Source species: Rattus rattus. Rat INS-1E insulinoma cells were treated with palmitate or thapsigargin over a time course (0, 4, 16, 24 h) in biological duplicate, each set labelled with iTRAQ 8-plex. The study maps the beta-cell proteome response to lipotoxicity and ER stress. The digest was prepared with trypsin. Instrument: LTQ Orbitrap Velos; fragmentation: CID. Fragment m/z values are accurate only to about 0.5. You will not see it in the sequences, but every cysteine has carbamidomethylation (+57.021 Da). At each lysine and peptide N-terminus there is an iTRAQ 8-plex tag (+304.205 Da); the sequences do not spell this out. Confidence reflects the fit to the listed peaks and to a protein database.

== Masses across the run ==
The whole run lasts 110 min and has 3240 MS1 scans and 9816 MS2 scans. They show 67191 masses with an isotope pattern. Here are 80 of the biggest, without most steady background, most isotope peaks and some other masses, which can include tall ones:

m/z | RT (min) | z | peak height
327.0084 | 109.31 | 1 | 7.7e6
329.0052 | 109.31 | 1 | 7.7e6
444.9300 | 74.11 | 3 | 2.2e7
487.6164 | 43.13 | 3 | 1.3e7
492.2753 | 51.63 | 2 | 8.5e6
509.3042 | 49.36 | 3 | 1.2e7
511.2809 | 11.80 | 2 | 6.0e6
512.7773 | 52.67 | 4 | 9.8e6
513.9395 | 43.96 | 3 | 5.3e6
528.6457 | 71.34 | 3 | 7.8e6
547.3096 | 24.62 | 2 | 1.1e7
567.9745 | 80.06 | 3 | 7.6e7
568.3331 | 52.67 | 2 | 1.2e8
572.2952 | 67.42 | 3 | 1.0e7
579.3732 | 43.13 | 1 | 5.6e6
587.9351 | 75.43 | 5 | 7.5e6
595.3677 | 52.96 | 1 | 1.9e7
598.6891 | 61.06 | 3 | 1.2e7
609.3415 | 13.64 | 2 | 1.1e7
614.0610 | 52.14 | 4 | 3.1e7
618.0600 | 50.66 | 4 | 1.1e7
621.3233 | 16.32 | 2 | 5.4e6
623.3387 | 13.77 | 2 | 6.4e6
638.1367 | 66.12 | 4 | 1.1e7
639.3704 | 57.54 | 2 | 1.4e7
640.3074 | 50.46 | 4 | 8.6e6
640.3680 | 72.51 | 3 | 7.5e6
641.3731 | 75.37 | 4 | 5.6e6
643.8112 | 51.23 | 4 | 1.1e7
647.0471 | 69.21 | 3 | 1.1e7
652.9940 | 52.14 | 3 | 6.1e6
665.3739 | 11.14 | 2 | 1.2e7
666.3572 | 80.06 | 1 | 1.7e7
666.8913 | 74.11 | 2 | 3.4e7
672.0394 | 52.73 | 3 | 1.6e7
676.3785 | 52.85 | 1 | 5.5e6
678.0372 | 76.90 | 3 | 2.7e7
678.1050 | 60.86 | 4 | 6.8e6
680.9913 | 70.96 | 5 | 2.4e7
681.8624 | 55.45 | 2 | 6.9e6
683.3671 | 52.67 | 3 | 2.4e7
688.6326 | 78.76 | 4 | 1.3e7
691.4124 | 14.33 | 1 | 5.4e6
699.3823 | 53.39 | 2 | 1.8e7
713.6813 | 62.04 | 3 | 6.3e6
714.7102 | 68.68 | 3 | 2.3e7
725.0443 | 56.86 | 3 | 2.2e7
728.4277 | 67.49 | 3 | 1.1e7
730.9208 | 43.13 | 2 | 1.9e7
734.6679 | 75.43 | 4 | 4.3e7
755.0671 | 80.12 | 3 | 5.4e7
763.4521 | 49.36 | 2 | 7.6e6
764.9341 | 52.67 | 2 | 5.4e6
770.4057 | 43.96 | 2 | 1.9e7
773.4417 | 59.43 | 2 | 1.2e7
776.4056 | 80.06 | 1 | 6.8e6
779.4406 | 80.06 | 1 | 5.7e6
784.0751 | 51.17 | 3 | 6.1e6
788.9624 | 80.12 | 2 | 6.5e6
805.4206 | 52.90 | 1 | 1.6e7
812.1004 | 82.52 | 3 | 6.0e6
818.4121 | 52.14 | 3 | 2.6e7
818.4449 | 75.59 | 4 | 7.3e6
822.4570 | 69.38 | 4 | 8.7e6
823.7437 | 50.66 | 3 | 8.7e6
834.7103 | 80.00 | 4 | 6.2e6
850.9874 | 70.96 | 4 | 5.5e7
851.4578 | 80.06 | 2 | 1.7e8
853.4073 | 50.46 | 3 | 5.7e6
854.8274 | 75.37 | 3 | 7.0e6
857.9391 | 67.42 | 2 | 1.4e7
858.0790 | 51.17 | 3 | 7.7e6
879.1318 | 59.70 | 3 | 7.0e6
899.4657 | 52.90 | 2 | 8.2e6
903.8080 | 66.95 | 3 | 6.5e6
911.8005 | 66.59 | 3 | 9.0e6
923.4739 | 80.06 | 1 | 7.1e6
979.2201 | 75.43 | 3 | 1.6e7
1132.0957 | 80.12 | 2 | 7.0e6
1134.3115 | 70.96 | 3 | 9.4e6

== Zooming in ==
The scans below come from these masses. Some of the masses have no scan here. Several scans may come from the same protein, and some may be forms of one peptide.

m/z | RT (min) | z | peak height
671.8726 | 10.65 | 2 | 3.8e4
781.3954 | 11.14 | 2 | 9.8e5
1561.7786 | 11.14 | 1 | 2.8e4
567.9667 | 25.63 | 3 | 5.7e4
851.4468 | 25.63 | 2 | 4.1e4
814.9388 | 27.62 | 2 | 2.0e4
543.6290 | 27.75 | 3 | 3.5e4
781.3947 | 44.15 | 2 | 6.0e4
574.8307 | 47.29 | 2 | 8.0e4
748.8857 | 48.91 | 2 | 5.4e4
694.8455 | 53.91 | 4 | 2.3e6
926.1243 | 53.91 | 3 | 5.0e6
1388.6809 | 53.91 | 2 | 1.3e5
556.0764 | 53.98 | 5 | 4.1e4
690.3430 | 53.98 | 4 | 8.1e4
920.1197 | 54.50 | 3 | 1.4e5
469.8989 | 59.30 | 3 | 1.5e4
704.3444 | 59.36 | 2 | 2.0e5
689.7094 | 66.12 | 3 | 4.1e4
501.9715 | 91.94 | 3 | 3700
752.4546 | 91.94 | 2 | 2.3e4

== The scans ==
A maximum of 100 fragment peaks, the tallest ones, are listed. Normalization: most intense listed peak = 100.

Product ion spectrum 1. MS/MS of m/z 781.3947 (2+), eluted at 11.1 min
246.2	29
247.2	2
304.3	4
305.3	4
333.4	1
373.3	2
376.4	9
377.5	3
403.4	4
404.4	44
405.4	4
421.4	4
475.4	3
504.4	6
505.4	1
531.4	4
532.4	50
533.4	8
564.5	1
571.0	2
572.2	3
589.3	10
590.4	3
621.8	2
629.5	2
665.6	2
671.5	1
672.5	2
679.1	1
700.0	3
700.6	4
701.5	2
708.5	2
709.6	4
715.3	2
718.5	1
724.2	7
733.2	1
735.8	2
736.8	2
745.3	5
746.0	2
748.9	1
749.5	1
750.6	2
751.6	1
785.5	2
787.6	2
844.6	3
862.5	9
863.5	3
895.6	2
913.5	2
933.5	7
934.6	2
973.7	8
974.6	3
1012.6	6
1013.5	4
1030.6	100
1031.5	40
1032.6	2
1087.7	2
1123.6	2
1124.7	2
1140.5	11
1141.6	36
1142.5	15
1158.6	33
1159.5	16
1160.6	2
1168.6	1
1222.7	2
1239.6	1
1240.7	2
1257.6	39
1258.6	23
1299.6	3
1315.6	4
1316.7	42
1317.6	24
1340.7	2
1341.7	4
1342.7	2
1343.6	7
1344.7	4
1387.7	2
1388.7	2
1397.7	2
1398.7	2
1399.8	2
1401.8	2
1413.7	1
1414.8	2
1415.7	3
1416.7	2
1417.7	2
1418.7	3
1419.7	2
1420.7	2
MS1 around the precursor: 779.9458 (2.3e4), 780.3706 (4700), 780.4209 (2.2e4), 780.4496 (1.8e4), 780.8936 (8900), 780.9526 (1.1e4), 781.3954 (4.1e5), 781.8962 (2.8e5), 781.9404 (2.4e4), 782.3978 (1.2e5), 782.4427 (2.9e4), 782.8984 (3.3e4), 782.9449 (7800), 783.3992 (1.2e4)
Match: VQPASGENGGDAR - confident, 99%
Fragment annotation:
246.2  y2
475.4  y5
589.3  y6
862.5  y9
933.5  y10
1030.6  y11
1158.6  y12
404.4  b1
532.4  b2
629.5  b3
700.6  b4
844.6  b6
973.7  b7
1316.7  b11
1387.7  b12
1012.6  y11-H2O
1140.5  y12-H2O
1141.6  y12-NH3
1299.6  b11-NH3
376.4  a1
504.4  a2
672.5  a4
405.4  b1 13C
533.4  b2 13C
590.4  y6 13C
701.5  b4 13C
863.5  y9 13C
934.6  y10 13C
974.6  b7 13C
1031.5  y11 13C
1142.5  y12-NH3 13C
1159.5  y12 13C
1317.6  b11 13C

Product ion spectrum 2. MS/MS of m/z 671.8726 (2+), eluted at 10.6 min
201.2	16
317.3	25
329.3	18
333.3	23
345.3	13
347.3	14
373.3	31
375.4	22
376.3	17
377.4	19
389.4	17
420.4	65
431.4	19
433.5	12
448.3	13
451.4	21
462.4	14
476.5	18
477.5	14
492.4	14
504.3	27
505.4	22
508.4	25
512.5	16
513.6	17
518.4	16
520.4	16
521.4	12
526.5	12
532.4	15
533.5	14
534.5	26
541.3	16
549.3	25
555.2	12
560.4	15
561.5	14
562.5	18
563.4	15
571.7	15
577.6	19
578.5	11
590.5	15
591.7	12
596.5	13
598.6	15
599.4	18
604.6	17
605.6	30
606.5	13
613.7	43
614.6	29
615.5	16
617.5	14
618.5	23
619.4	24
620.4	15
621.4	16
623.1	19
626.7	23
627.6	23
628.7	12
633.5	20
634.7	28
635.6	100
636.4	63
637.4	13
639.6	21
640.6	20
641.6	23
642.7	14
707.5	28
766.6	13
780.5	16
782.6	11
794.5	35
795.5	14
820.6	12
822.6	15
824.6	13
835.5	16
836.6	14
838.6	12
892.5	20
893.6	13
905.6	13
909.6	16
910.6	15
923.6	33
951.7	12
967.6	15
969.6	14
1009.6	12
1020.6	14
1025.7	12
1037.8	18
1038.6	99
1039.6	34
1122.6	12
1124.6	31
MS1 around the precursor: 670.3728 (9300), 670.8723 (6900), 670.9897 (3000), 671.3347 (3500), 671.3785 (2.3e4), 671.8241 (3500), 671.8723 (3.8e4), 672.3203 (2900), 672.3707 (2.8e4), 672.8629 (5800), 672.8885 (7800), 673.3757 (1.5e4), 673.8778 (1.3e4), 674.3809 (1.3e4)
Match: DESAQGK - fairly confident, 95%
Fragment annotation:
451.4  y1
508.4  y2
707.5  y4
794.5  y5
923.6  y6
420.4  b1
549.3  b2
835.5  b5
892.5  b6
619.4  y3-NH3
905.6  y6-H2O
795.5  y5 13C
893.6  b6 13C

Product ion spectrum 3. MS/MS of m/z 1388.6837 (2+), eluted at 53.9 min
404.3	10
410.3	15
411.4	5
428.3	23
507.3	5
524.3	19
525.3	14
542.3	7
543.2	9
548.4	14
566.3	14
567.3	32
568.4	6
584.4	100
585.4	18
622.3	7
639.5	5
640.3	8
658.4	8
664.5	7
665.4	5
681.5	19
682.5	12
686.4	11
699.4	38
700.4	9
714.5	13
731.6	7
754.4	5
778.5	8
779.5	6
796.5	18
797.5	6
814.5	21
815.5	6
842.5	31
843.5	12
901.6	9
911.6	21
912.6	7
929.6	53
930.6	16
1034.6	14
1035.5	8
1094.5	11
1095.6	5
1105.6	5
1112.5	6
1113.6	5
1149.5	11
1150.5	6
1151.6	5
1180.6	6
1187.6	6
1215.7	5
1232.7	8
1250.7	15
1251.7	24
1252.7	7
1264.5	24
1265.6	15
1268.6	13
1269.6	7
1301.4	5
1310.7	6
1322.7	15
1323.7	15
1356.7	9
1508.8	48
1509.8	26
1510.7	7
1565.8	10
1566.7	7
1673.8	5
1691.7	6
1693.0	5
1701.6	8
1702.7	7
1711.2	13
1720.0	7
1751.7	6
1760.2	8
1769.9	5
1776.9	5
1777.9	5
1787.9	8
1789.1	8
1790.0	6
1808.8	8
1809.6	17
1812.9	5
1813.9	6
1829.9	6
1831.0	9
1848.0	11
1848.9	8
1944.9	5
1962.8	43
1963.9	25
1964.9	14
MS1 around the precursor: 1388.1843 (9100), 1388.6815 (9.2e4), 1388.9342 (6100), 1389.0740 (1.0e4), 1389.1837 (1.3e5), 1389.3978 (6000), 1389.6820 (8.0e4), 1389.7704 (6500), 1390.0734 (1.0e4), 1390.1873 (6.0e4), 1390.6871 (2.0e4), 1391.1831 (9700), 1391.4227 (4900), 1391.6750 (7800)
Match: VYFQSPPGAAGEGPGGADDDGPVRR - confident, 99%
Fragment annotation:
584.4  y5
699.4  y6
814.5  y7
1268.6  y13
404.3  b1
567.3  b2
714.5  b3
842.5  b4
1180.6  b8
1251.7  b9
1322.7  b10
1508.8  b12
1565.8  b13
1776.9  b16
1962.8  b18
566.3  y5-H2O
681.5  y6-H2O
796.5  y7-H2O
1250.7  y13-H2O
911.6  b5-H2O
1944.9  b18-H2O
686.4  a3
901.6  a5
929.6  b5 or y8
1848.0  b17 or y20
568.4  b2 13C
585.4  y5 13C
700.4  y6 13C
797.5  y7-H2O 13C
815.5  y7 13C
843.5  b4 13C
1252.7  b9 13C
1269.6  y13 13C
1323.7  b10 13C
1509.8  b12 13C
1566.7  b13 13C
1777.9  b16 13C
1963.9  b18 13C

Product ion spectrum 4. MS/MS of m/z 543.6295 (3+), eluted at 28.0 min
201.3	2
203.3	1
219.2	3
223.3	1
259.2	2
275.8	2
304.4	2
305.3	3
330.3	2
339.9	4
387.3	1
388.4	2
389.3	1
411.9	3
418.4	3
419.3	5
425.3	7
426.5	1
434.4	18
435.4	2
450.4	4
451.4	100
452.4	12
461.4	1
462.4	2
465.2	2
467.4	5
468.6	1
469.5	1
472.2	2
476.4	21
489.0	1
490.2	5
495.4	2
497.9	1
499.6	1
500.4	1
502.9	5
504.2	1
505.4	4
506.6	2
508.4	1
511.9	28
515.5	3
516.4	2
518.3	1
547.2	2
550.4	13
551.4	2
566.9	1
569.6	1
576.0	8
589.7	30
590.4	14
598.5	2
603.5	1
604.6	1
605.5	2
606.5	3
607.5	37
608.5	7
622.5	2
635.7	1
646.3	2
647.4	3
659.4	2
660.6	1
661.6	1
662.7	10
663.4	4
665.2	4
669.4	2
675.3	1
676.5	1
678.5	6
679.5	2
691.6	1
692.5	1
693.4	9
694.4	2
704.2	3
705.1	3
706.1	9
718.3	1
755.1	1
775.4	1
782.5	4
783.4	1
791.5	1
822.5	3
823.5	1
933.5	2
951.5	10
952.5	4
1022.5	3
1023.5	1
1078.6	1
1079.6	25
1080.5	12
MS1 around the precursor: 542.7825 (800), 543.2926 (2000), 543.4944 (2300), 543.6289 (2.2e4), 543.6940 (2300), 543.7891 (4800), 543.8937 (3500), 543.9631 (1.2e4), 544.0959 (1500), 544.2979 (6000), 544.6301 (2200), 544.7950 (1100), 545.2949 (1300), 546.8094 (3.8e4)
Match: EVCEEAGVK - confident, 99%
Fragment annotation:
451.4  y1
550.4  y2
275.8  y2++
607.5  y3
678.5  y4
339.9  y4++
434.4  b1
693.4  b3
822.5  b4
411.9  b4++
951.5  b5
476.4  b5++
1022.5  b6
511.9  b6++
1079.6  b7
515.5  b2-H2O
502.9  b6-H2O++
505.4  a2
589.7  b8++ or y8-H2O++
435.4  b1 13C
452.4  y1 13C
551.4  y2 13C
608.5  y3 13C
679.5  y4 13C
694.4  b3 13C
823.5  b4 13C
952.5  b5 13C
1023.5  b6 13C
1080.5  b7 13C

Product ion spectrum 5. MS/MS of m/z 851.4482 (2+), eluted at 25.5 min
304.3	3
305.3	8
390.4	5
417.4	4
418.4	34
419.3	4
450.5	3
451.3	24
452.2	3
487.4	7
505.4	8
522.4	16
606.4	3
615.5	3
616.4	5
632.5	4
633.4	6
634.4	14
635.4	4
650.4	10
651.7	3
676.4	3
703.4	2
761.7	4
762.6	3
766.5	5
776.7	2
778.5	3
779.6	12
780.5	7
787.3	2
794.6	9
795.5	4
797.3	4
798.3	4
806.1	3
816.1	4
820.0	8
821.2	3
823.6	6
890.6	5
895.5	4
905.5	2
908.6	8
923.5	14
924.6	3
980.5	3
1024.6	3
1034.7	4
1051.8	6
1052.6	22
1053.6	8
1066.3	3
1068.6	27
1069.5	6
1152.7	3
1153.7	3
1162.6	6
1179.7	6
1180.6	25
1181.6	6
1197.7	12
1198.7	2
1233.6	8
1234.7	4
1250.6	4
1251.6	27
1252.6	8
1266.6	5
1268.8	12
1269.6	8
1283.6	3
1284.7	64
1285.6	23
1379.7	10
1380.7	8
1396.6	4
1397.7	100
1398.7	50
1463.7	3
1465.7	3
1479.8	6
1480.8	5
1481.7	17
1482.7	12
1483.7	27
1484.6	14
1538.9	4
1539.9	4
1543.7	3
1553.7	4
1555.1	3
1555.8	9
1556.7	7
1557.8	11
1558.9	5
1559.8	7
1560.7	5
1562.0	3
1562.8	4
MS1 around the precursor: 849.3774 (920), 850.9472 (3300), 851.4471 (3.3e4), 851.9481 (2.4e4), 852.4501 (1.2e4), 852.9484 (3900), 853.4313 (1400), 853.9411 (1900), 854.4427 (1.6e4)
Match: LSECEEQAK - confident, 99%
Fragment annotation:
451.3  y1
522.4  y2
650.4  y3
779.6  y4
908.6  y5
1068.6  y6
1197.7  y7
1284.7  y8
418.4  b1
634.4  b3
794.6  b4
923.5  b5
1052.6  b6
1180.6  b7
1251.6  b8
632.5  y3-H2O
633.4  y3-NH3
890.6  y5-H2O
1179.7  y7-H2O
1266.6  y8-H2O
487.4  b2-H2O
616.4  b3-H2O
905.5  b5-H2O
1162.6  b7-H2O
1233.6  b8-H2O
606.4  a3
766.5  a4
895.5  a5
1024.6  a6
419.3  b1 13C
452.2  y1 13C
635.4  b3 13C
780.5  y4 13C
795.5  b4 13C
924.6  b5 13C
1053.6  b6 13C
1069.5  y6 13C
1181.6  b7 13C
1198.7  y7 13C
1252.6  b8 13C
1285.6  y8 13C

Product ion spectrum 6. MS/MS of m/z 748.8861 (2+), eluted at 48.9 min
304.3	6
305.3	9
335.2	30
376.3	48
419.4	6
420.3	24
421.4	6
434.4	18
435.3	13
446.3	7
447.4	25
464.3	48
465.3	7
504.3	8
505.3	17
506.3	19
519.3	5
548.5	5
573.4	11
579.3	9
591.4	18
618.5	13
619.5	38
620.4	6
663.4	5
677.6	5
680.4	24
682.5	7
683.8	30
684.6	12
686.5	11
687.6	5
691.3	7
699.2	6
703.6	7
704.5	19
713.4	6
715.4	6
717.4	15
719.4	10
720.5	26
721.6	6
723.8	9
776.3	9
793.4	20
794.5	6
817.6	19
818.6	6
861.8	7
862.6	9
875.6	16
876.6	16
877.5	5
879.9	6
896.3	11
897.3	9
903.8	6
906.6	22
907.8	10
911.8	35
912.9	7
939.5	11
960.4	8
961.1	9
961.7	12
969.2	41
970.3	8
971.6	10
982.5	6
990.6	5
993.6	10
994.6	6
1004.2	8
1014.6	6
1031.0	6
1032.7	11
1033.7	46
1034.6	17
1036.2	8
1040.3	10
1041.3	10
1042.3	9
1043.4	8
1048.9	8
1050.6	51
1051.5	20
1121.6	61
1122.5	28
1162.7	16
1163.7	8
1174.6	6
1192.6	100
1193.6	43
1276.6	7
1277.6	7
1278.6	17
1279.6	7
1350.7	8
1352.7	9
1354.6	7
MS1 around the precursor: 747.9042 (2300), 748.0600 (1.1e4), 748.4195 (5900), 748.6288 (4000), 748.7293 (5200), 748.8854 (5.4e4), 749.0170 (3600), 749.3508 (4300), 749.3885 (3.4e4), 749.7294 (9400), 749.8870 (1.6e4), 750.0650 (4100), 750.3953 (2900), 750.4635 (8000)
Match: AAGSLLTDECR - confident, 99%
Fragment annotation:
335.2  y2
464.3  y3
579.3  y4
680.4  y5
793.4  y6
906.6  y7
993.6  y8
1050.6  y9
1121.6  y10
376.3  b1
447.4  b2
504.3  b3
591.4  b4
704.5  b5
817.6  b6
1033.7  b8
1162.7  b9
446.3  y3-H2O
663.4  y5-NH3
573.4  b4-H2O
686.5  b5-H2O
419.4  a2
465.3  y3 13C
687.6  b5-H2O 13C
794.5  y6 13C
818.6  b6 13C
907.8  y7 13C
994.6  y8 13C
1034.6  b8 13C
1051.5  y9 13C
1122.5  y10 13C
1163.7  b9 13C

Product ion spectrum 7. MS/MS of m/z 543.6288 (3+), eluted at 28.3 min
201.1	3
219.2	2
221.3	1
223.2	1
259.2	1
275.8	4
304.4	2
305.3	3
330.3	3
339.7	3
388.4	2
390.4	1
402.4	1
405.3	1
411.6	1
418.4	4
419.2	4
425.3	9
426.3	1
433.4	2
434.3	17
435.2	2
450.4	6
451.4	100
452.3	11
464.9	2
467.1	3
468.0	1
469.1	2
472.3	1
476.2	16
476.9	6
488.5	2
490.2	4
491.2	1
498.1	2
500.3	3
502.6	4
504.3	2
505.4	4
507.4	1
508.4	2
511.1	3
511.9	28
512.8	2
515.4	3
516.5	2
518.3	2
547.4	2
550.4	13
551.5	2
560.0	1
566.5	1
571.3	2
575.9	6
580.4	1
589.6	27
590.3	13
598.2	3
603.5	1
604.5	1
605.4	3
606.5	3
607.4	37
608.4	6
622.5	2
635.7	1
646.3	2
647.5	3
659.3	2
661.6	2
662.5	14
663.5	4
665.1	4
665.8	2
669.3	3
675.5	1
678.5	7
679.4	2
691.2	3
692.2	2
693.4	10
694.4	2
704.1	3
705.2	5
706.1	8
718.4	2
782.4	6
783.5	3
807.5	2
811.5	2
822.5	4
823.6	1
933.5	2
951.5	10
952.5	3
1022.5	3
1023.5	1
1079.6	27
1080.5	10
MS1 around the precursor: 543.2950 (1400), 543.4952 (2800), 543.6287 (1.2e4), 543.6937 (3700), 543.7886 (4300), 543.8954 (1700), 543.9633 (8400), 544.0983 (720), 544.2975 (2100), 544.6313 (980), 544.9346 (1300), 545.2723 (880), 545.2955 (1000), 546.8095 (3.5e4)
Same precursor as scan 4 and at about the same time. The peaks in common include that scan's b6++, b7, y1, y2, y2++, y3, y4 and y4++.
Match: EVCEEAGVK - confident, 99%
Fragment annotation:
451.4  y1
550.4  y2
275.8  y2++
607.4  y3
678.5  y4
339.7  y4++
434.3  b1
693.4  b3
822.5  b4
951.5  b5
476.2  b5++
1022.5  b6
511.9  b6++
1079.6  b7
515.4  b2-H2O
505.4  a2
435.2  b1 13C
452.3  y1 13C
551.5  y2 13C
608.4  y3 13C
679.4  y4 13C
694.4  b3 13C
823.6  b4 13C
952.5  b5 13C
1023.5  b6 13C
1080.5  b7 13C

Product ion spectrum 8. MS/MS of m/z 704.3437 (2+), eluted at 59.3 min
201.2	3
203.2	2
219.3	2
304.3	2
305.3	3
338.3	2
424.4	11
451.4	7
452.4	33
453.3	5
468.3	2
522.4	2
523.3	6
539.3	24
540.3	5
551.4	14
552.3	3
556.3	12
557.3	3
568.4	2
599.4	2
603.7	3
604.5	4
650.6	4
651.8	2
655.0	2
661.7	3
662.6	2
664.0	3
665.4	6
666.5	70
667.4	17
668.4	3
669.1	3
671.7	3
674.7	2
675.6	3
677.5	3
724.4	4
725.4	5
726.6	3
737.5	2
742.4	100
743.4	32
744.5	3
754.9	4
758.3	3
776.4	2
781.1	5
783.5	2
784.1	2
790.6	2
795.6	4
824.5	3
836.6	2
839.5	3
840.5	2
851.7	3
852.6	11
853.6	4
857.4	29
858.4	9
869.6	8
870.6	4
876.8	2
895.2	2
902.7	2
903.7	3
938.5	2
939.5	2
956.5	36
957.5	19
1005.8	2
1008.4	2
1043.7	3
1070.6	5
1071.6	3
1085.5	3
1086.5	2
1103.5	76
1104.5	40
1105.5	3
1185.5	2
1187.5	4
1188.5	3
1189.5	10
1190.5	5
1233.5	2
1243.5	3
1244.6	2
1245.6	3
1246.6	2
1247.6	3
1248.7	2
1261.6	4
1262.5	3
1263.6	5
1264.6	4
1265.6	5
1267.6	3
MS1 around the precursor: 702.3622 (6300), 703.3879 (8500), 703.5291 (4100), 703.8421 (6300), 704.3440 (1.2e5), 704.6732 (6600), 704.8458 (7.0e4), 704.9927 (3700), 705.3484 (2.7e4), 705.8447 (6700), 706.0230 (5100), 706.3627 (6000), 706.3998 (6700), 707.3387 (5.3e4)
Match: FVDGEW[Dioxidation]YR - fairly confident, 90%
Fragment annotation:
338.3  y2
556.3  y3
742.4  y5
857.4  y6
956.5  y7
452.4  b1
551.4  b2
666.5  b3
852.6  b5
1070.6  b6
539.3  y3-NH3
724.4  y5-H2O
725.4  y5-NH3
938.5  y7-H2O
424.4  a1
523.3  a2
824.5  a5
453.3  b1 13C
540.3  y3-NH3 13C
552.3  b2 13C
557.3  y3 13C
667.4  b3 13C
726.6  y5-NH3 13C
743.4  y5 13C
853.6  b5 13C
858.4  y6 13C
957.5  y7 13C
1071.6  b6 13C

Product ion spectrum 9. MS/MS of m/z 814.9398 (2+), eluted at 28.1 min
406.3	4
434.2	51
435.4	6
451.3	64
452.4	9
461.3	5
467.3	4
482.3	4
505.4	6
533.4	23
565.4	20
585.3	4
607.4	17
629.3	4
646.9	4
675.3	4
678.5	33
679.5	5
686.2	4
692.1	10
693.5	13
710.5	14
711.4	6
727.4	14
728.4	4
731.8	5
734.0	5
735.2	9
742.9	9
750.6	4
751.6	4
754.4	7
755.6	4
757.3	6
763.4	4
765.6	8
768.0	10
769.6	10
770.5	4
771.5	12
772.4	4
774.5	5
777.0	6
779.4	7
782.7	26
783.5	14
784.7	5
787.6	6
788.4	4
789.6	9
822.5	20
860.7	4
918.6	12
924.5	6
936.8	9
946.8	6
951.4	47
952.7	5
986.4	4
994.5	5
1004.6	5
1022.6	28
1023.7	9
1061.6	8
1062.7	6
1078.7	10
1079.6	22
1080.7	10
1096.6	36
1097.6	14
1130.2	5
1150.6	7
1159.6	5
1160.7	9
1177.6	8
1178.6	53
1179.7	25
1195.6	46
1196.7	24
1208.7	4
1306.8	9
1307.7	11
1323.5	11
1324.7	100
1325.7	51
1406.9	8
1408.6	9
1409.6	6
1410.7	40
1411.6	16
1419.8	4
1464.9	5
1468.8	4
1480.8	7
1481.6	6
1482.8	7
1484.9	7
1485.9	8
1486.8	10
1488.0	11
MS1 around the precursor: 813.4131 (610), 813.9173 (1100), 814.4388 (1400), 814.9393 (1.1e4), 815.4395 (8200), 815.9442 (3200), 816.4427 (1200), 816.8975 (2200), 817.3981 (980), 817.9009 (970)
The same neutral mass as scan 7, at another charge and at about the same time. Recurring here: that scan's b1, b3, b4, b5, b6, y1, y3 and y4.
Match: EVCEEAGVK - confident, 99%
Fragment annotation:
451.3  y1
607.4  y3
678.5  y4
1096.6  y7
1195.6  y8
434.2  b1
533.4  b2
693.5  b3
822.5  b4
951.4  b5
1022.6  b6
1178.6  b8
789.6  y5-H2O
918.6  y6-H2O
1177.6  y8-H2O
675.3  b3-H2O
1004.6  b6-H2O
1061.6  b7-H2O
1160.7  b8-H2O
406.3  a1
505.4  a2
994.5  a6
1150.6  a8
1079.6  b7 or y7-NH3
435.4  b1 13C
452.4  y1 13C
679.5  y4 13C
1023.7  b6 13C
1062.7  b7-H2O 13C
1097.6  y7 13C
1179.7  b8 13C
1196.7  y8 13C

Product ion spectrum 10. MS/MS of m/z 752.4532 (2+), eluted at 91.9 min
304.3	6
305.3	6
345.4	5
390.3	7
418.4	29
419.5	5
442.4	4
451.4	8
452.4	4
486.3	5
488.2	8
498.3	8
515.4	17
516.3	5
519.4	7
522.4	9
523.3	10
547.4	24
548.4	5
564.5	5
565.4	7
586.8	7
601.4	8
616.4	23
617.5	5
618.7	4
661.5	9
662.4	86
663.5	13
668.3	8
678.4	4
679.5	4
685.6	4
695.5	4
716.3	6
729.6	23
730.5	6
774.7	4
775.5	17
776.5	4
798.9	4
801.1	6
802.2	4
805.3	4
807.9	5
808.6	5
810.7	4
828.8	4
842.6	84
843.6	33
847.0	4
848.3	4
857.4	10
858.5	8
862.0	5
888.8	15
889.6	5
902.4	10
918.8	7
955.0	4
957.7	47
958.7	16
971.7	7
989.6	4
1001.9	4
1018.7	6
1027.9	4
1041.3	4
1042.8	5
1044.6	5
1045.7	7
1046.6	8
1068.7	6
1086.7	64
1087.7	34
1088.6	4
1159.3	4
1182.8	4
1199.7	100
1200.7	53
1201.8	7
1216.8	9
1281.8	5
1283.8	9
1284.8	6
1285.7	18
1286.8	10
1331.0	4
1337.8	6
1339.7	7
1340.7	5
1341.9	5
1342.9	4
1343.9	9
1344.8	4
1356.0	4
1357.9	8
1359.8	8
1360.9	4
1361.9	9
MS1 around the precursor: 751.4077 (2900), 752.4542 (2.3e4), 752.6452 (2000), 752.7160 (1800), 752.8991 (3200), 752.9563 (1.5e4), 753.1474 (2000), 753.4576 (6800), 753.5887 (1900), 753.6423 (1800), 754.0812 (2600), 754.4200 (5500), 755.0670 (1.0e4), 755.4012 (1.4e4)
Match: LEDILTGLGLR - confident, 99%
Fragment annotation:
345.4  y3
515.4  y5
616.4  y6
729.6  y7
842.6  y8
957.7  y9
1086.7  y10
418.4  b1
547.4  b2
662.4  b3
775.5  b4
989.6  b6
1046.6  b7
1216.8  b9
1068.7  y10-H2O
971.7  b6-H2O
390.3  a1
519.4  a2
1018.7  a7
419.5  b1 13C
516.3  y5 13C
548.4  b2 13C
617.5  y6 13C
663.5  b3 13C
730.5  y7 13C
776.5  b4 13C
843.6  y8 13C
958.7  y9 13C
1087.7  y10 13C

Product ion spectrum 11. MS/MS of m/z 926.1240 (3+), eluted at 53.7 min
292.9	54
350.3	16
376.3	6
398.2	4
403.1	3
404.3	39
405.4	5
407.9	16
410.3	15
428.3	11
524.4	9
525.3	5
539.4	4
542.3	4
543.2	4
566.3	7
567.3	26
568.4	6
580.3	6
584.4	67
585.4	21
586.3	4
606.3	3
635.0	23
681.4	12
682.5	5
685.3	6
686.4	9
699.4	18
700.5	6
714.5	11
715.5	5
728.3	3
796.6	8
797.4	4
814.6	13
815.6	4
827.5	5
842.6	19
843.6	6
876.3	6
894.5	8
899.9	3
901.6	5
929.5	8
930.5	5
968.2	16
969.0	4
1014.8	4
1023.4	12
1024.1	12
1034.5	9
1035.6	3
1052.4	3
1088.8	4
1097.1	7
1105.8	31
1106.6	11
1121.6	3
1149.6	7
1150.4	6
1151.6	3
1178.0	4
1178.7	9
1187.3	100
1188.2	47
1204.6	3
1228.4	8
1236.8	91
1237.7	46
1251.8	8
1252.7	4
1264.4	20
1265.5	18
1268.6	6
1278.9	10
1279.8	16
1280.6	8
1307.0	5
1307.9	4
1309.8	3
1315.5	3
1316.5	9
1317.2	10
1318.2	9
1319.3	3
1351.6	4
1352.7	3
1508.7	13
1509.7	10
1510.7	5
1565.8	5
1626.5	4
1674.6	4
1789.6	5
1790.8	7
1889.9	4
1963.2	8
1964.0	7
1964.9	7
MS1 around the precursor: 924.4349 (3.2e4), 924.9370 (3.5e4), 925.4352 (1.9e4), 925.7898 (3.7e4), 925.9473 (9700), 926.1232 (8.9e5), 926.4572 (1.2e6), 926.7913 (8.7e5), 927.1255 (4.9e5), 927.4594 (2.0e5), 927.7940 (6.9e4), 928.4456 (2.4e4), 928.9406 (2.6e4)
The same neutral mass as scan 3, in a different charge state and at about the same time. The peaks in common include scan 3's b3, b4, b9, b13, b18, y5, y6 and y13.
Match: VYFQSPPGAAGEGPGGADDDGPVRR - confident, 99%
Fragment annotation:
584.4  y5
292.9  y5++
699.4  y6
350.3  y6++
407.9  y7++
606.3  y12++
1268.6  y13
635.0  y13++
827.5  y18++
876.3  y19++
968.2  y21++
1105.8  y23++
1187.3  y24++
404.3  b1
567.3  b2
714.5  b3
842.6  b4
1251.8  b9
1565.8  b13
1963.2  b18
566.3  y5-H2O
681.4  y6-H2O
376.3  a1
539.4  a2
686.4  a3
814.6  y7 or a4
929.5  y8 or b5
1508.7  b12 or y16-NH3
405.4  b1 13C
568.4  b2 13C
585.4  y5 13C
682.5  y6-H2O 13C
700.5  y6 13C
715.5  b3 13C
843.6  b4 13C
1252.7  b9 13C

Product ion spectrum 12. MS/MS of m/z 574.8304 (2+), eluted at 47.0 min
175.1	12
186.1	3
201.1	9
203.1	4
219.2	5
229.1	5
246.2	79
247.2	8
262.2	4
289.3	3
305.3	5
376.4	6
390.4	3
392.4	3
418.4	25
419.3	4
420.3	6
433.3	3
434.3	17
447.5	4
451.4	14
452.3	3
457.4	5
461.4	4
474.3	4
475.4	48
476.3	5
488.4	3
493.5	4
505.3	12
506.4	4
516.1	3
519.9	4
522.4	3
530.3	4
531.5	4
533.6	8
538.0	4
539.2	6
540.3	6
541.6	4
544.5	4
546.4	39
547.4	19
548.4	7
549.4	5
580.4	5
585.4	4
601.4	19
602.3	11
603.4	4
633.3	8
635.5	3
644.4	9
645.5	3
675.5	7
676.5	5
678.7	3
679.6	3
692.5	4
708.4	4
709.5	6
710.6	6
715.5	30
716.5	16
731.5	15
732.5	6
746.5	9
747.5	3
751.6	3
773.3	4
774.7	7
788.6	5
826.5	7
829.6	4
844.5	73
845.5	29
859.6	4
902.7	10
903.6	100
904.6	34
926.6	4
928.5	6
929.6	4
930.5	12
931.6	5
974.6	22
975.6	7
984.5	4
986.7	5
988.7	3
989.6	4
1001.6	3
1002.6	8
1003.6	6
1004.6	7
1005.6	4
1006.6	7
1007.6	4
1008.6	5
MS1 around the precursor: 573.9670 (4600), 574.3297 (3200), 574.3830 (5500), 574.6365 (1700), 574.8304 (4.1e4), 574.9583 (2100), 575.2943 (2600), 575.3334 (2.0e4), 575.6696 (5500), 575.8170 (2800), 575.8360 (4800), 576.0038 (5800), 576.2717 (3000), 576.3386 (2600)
Match: LEQLDAR - fairly confident, 85%
Fragment annotation:
175.1  y1
246.2  y2
474.3  y4
602.3  y5
731.5  y6
418.4  b1
547.4  b2
675.5  b3
788.6  b4
903.6  b5
974.6  b6
585.4  y5-NH3
390.4  a1
419.3  b1 13C
548.4  b2 13C
603.4  y5 13C
732.5  y6 13C
904.6  b5 13C
975.6  b6 13C

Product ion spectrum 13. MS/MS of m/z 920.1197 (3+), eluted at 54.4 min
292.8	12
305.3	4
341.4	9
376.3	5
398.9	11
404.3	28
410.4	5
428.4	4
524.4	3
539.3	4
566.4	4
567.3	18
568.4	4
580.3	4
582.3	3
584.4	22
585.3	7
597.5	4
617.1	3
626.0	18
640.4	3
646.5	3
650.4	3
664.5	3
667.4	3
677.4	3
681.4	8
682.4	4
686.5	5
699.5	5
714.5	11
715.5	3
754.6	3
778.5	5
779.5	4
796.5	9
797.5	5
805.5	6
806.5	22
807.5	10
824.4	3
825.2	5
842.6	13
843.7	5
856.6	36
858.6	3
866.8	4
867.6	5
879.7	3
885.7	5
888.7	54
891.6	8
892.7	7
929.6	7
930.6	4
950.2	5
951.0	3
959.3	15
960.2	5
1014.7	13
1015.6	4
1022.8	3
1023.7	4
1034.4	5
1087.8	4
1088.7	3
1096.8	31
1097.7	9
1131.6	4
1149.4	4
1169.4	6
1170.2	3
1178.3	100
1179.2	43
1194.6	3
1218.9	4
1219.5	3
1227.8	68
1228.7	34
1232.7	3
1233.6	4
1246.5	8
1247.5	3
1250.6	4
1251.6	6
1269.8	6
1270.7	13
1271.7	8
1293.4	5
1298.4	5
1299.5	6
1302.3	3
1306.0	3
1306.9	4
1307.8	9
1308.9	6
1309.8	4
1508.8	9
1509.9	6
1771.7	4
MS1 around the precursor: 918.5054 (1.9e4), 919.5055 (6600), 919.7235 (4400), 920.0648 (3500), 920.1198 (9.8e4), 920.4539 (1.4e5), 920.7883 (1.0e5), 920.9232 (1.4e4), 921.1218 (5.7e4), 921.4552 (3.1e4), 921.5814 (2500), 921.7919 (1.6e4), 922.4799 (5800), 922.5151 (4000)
Match: VYFQSPPGAAGEGPGGADDD[Dehydrated]GPVRR - tentative, 45%; VYFQSPPGAAGEGPGGADD[Dehydrated]DGPVRR - tentative, 40%
The peaks do not settle the modification site.
Fragment annotation for the first candidate:
584.4  y5
292.8  y5++
681.4  y6
341.4  y6++
796.5  y7
597.5  y12++
1250.6  y13
626.0  y13++
959.3  y21++
1096.8  y23++
1178.3  y24++
404.3  b1
567.3  b2
714.5  b3
842.6  b4
929.6  b5
1251.6  b9
1508.8  b12
888.7  b16++
566.4  y5-H2O
778.5  y7-H2O
376.3  a1
686.5  a3
398.9  y7++ or y12+++
568.4  b2 13C
585.3  y5 13C
682.4  y6 13C
715.5  b3 13C
797.5  y7 13C
843.7  b4 13C
930.6  b5 13C
1509.9  b12 13C

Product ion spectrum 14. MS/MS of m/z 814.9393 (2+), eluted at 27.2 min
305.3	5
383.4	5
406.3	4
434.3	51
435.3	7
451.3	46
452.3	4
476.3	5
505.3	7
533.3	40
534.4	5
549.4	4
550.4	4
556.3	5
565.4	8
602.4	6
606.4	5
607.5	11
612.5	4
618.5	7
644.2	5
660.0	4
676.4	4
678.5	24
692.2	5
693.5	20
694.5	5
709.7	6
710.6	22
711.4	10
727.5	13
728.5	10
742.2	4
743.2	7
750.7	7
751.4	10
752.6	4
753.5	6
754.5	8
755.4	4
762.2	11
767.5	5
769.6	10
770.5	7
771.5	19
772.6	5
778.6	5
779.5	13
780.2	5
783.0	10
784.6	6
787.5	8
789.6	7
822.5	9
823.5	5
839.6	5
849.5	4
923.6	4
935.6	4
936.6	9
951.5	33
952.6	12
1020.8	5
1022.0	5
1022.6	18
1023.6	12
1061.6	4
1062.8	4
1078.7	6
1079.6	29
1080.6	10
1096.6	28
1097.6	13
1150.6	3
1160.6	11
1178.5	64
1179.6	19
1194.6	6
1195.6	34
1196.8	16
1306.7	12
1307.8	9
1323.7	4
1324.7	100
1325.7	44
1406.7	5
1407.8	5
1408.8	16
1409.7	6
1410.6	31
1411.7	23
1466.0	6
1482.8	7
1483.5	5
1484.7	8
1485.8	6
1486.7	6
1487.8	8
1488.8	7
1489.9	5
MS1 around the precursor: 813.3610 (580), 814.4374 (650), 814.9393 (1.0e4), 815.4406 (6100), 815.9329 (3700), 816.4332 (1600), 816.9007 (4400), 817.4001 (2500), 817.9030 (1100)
The same neutral mass as scan 7, in a different charge state. Shared peaks include that scan's b3, b4, b5, b6, y1, y2, y3 and y4.
Match: EVCEEAGVK - confident, 99%
Fragment annotation:
451.3  y1
550.4  y2
607.5  y3
678.5  y4
936.6  y6
1096.6  y7
1195.6  y8
434.3  b1
533.3  b2
693.5  b3
822.5  b4
951.5  b5
1022.6  b6
1178.5  b8
789.6  y5-H2O
1061.6  b7-H2O
1160.6  b8-H2O
406.3  a1
1150.6  a8
1079.6  b7 or y7-NH3
435.3  b1 13C
452.3  y1 13C
534.4  b2 13C
694.5  b3 13C
823.5  b4 13C
952.6  b5 13C
1023.6  b6 13C
1097.6  y7 13C
1179.6  b8 13C
1196.8  y8 13C

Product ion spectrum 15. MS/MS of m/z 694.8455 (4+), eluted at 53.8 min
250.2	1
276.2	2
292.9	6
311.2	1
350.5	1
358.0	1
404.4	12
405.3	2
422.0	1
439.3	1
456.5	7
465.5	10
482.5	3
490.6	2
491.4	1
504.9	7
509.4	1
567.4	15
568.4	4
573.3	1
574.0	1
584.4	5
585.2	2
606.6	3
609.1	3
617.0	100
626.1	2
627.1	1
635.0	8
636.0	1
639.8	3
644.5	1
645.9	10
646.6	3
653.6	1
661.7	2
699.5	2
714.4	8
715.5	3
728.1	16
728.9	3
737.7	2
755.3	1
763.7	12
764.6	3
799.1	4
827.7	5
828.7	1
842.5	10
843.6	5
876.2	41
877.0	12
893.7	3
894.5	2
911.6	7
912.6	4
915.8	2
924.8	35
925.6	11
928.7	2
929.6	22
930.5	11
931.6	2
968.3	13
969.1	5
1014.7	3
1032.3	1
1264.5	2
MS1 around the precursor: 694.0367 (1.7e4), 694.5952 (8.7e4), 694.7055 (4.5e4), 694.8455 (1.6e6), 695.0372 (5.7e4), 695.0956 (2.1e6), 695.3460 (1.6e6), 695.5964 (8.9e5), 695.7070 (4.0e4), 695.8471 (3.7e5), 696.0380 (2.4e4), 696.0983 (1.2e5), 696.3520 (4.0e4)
Same neutral mass as scan 3, in a different charge state and at about the same time. Shared peaks include that scan's b1, b2, b3, b4 and y5.
Match: VYFQSPPGAAGEGPGGADDDGPVRR - confident, 98%
Fragment annotation:
584.4  y5
292.9  y5++
606.6  y12++
635.0  y13++
728.1  y15++
763.7  y16++
799.1  y17++
827.7  y18++
876.2  y19++
617.0  y20+++
968.3  y21++
645.9  y21+++
404.4  b1
567.4  b2
714.4  b3
842.5  b4
465.5  y8++ or b5++
924.8  y20++ or b17++
929.6  b5 or y8
405.3  b1 13C
568.4  b2 13C
585.2  y5 13C
715.5  b3 13C
843.6  b4 13C

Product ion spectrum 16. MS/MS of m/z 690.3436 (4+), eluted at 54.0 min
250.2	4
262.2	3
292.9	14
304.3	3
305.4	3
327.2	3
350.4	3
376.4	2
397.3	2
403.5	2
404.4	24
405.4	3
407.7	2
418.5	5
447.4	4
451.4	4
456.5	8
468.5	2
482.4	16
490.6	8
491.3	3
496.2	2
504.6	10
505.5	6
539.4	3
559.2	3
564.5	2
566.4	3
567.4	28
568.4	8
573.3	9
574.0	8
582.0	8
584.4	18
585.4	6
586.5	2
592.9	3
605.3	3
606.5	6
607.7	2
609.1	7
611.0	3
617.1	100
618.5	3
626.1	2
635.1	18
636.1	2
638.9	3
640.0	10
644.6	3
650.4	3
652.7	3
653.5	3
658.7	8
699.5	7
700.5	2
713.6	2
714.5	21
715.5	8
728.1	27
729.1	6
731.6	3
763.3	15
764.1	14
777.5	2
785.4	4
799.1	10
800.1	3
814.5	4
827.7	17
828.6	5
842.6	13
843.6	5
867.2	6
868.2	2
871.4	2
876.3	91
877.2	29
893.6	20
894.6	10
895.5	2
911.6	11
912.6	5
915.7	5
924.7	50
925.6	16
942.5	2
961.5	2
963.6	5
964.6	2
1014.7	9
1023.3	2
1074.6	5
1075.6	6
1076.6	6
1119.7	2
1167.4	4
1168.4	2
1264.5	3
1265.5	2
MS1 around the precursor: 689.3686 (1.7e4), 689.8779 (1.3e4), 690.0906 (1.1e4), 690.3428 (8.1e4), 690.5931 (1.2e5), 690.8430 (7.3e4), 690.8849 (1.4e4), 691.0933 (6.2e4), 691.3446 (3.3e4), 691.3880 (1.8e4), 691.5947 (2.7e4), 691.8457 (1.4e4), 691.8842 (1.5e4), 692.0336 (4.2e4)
Against scan 11, the neutral mass is about 18.00 Da lighter. Recurring here: scan 11's b2, b3, b4, y5, y5++, y13++, y18++ and y19++.
Match: VYFQS[Dehydrated]PPGAAGEGPGGADDDGPVRR - fairly confident, 90%
Fragment annotation:
584.4  y5
292.9  y5++
635.1  y13++
728.1  y15++
763.3  y16++
799.1  y17++
827.7  y18++
876.3  y19++
924.7  y20++
617.1  y20+++
640.0  y21+++
404.4  b1
567.4  b2
714.5  b3
842.6  b4
911.6  b5
582.0  b8++
566.4  y5-H2O
893.6  b5-H2O
376.4  a1
405.4  b1 13C
568.4  b2 13C
585.4  y5 13C
715.5  b3 13C
843.6  b4 13C
912.6  b5 13C

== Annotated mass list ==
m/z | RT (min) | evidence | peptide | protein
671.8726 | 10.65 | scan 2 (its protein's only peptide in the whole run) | DESAQGK | Tfam (rests on one peptide)
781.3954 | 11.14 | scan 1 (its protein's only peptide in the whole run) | VQPASGENGGDAR | Osbp (rests on one peptide)
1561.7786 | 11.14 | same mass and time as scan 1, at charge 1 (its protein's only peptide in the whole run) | VQPASGENGGDAR | Osbp (rests on one peptide)
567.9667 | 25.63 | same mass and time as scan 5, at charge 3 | LSECEEQAK | Snd1
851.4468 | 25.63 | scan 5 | LSECEEQAK | Snd1
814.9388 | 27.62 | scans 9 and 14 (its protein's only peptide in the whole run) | EVCEEAGVK | Nudt3 (rests on one peptide)
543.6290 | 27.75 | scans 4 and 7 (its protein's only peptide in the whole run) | EVCEEAGVK | Nudt3 (rests on one peptide)
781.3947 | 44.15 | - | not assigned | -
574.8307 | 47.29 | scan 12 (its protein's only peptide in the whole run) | LEQLDAR | Tpbgl (rests on one peptide)
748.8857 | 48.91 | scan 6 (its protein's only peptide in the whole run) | AAGSLLTDECR | Macrod1 (rests on one peptide)
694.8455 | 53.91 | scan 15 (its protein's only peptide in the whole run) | VYFQSPPGAAGEGPGGADDDGPVRR | Ppp1r14b (rests on one peptide)
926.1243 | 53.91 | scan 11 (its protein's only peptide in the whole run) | VYFQSPPGAAGEGPGGADDDGPVRR | Ppp1r14b (rests on one peptide)
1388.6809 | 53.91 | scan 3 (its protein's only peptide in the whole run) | VYFQSPPGAAGEGPGGADDDGPVRR | Ppp1r14b (rests on one peptide)
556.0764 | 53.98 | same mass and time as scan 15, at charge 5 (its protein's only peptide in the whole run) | VYFQSPPGAAGEGPGGADDDGPVRR | Ppp1r14b (rests on one peptide)
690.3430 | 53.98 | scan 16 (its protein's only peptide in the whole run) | VYFQS[Dehydrated]PPGAAGEGPGGADDDGPVRR | Ppp1r14b (rests on one peptide)
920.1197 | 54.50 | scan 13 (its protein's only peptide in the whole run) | VYFQSPPGAAGEGPGGADDD[Dehydrated]GPVRR (site uncertain) | Ppp1r14b (rests on one peptide)
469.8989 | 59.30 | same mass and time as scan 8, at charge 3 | FVDGEW[Dioxidation]YR | Snd1
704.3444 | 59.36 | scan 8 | FVDGEW[Dioxidation]YR | Snd1
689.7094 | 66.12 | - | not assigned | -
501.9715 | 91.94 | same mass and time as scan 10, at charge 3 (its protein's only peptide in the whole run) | LEDILTGLGLR | Hdhd3 (rests on one peptide)
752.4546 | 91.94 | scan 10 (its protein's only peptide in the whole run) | LEDILTGLGLR | Hdhd3 (rests on one peptide)

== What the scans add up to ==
- Scans 5 and 8: 2 peptides of Staphylococcal nuclease domain-containing protein 1 (Snd1, Q66X93, Rattus norvegicus). These scans cover residues 148-156 and 739-746 of its 909 residues.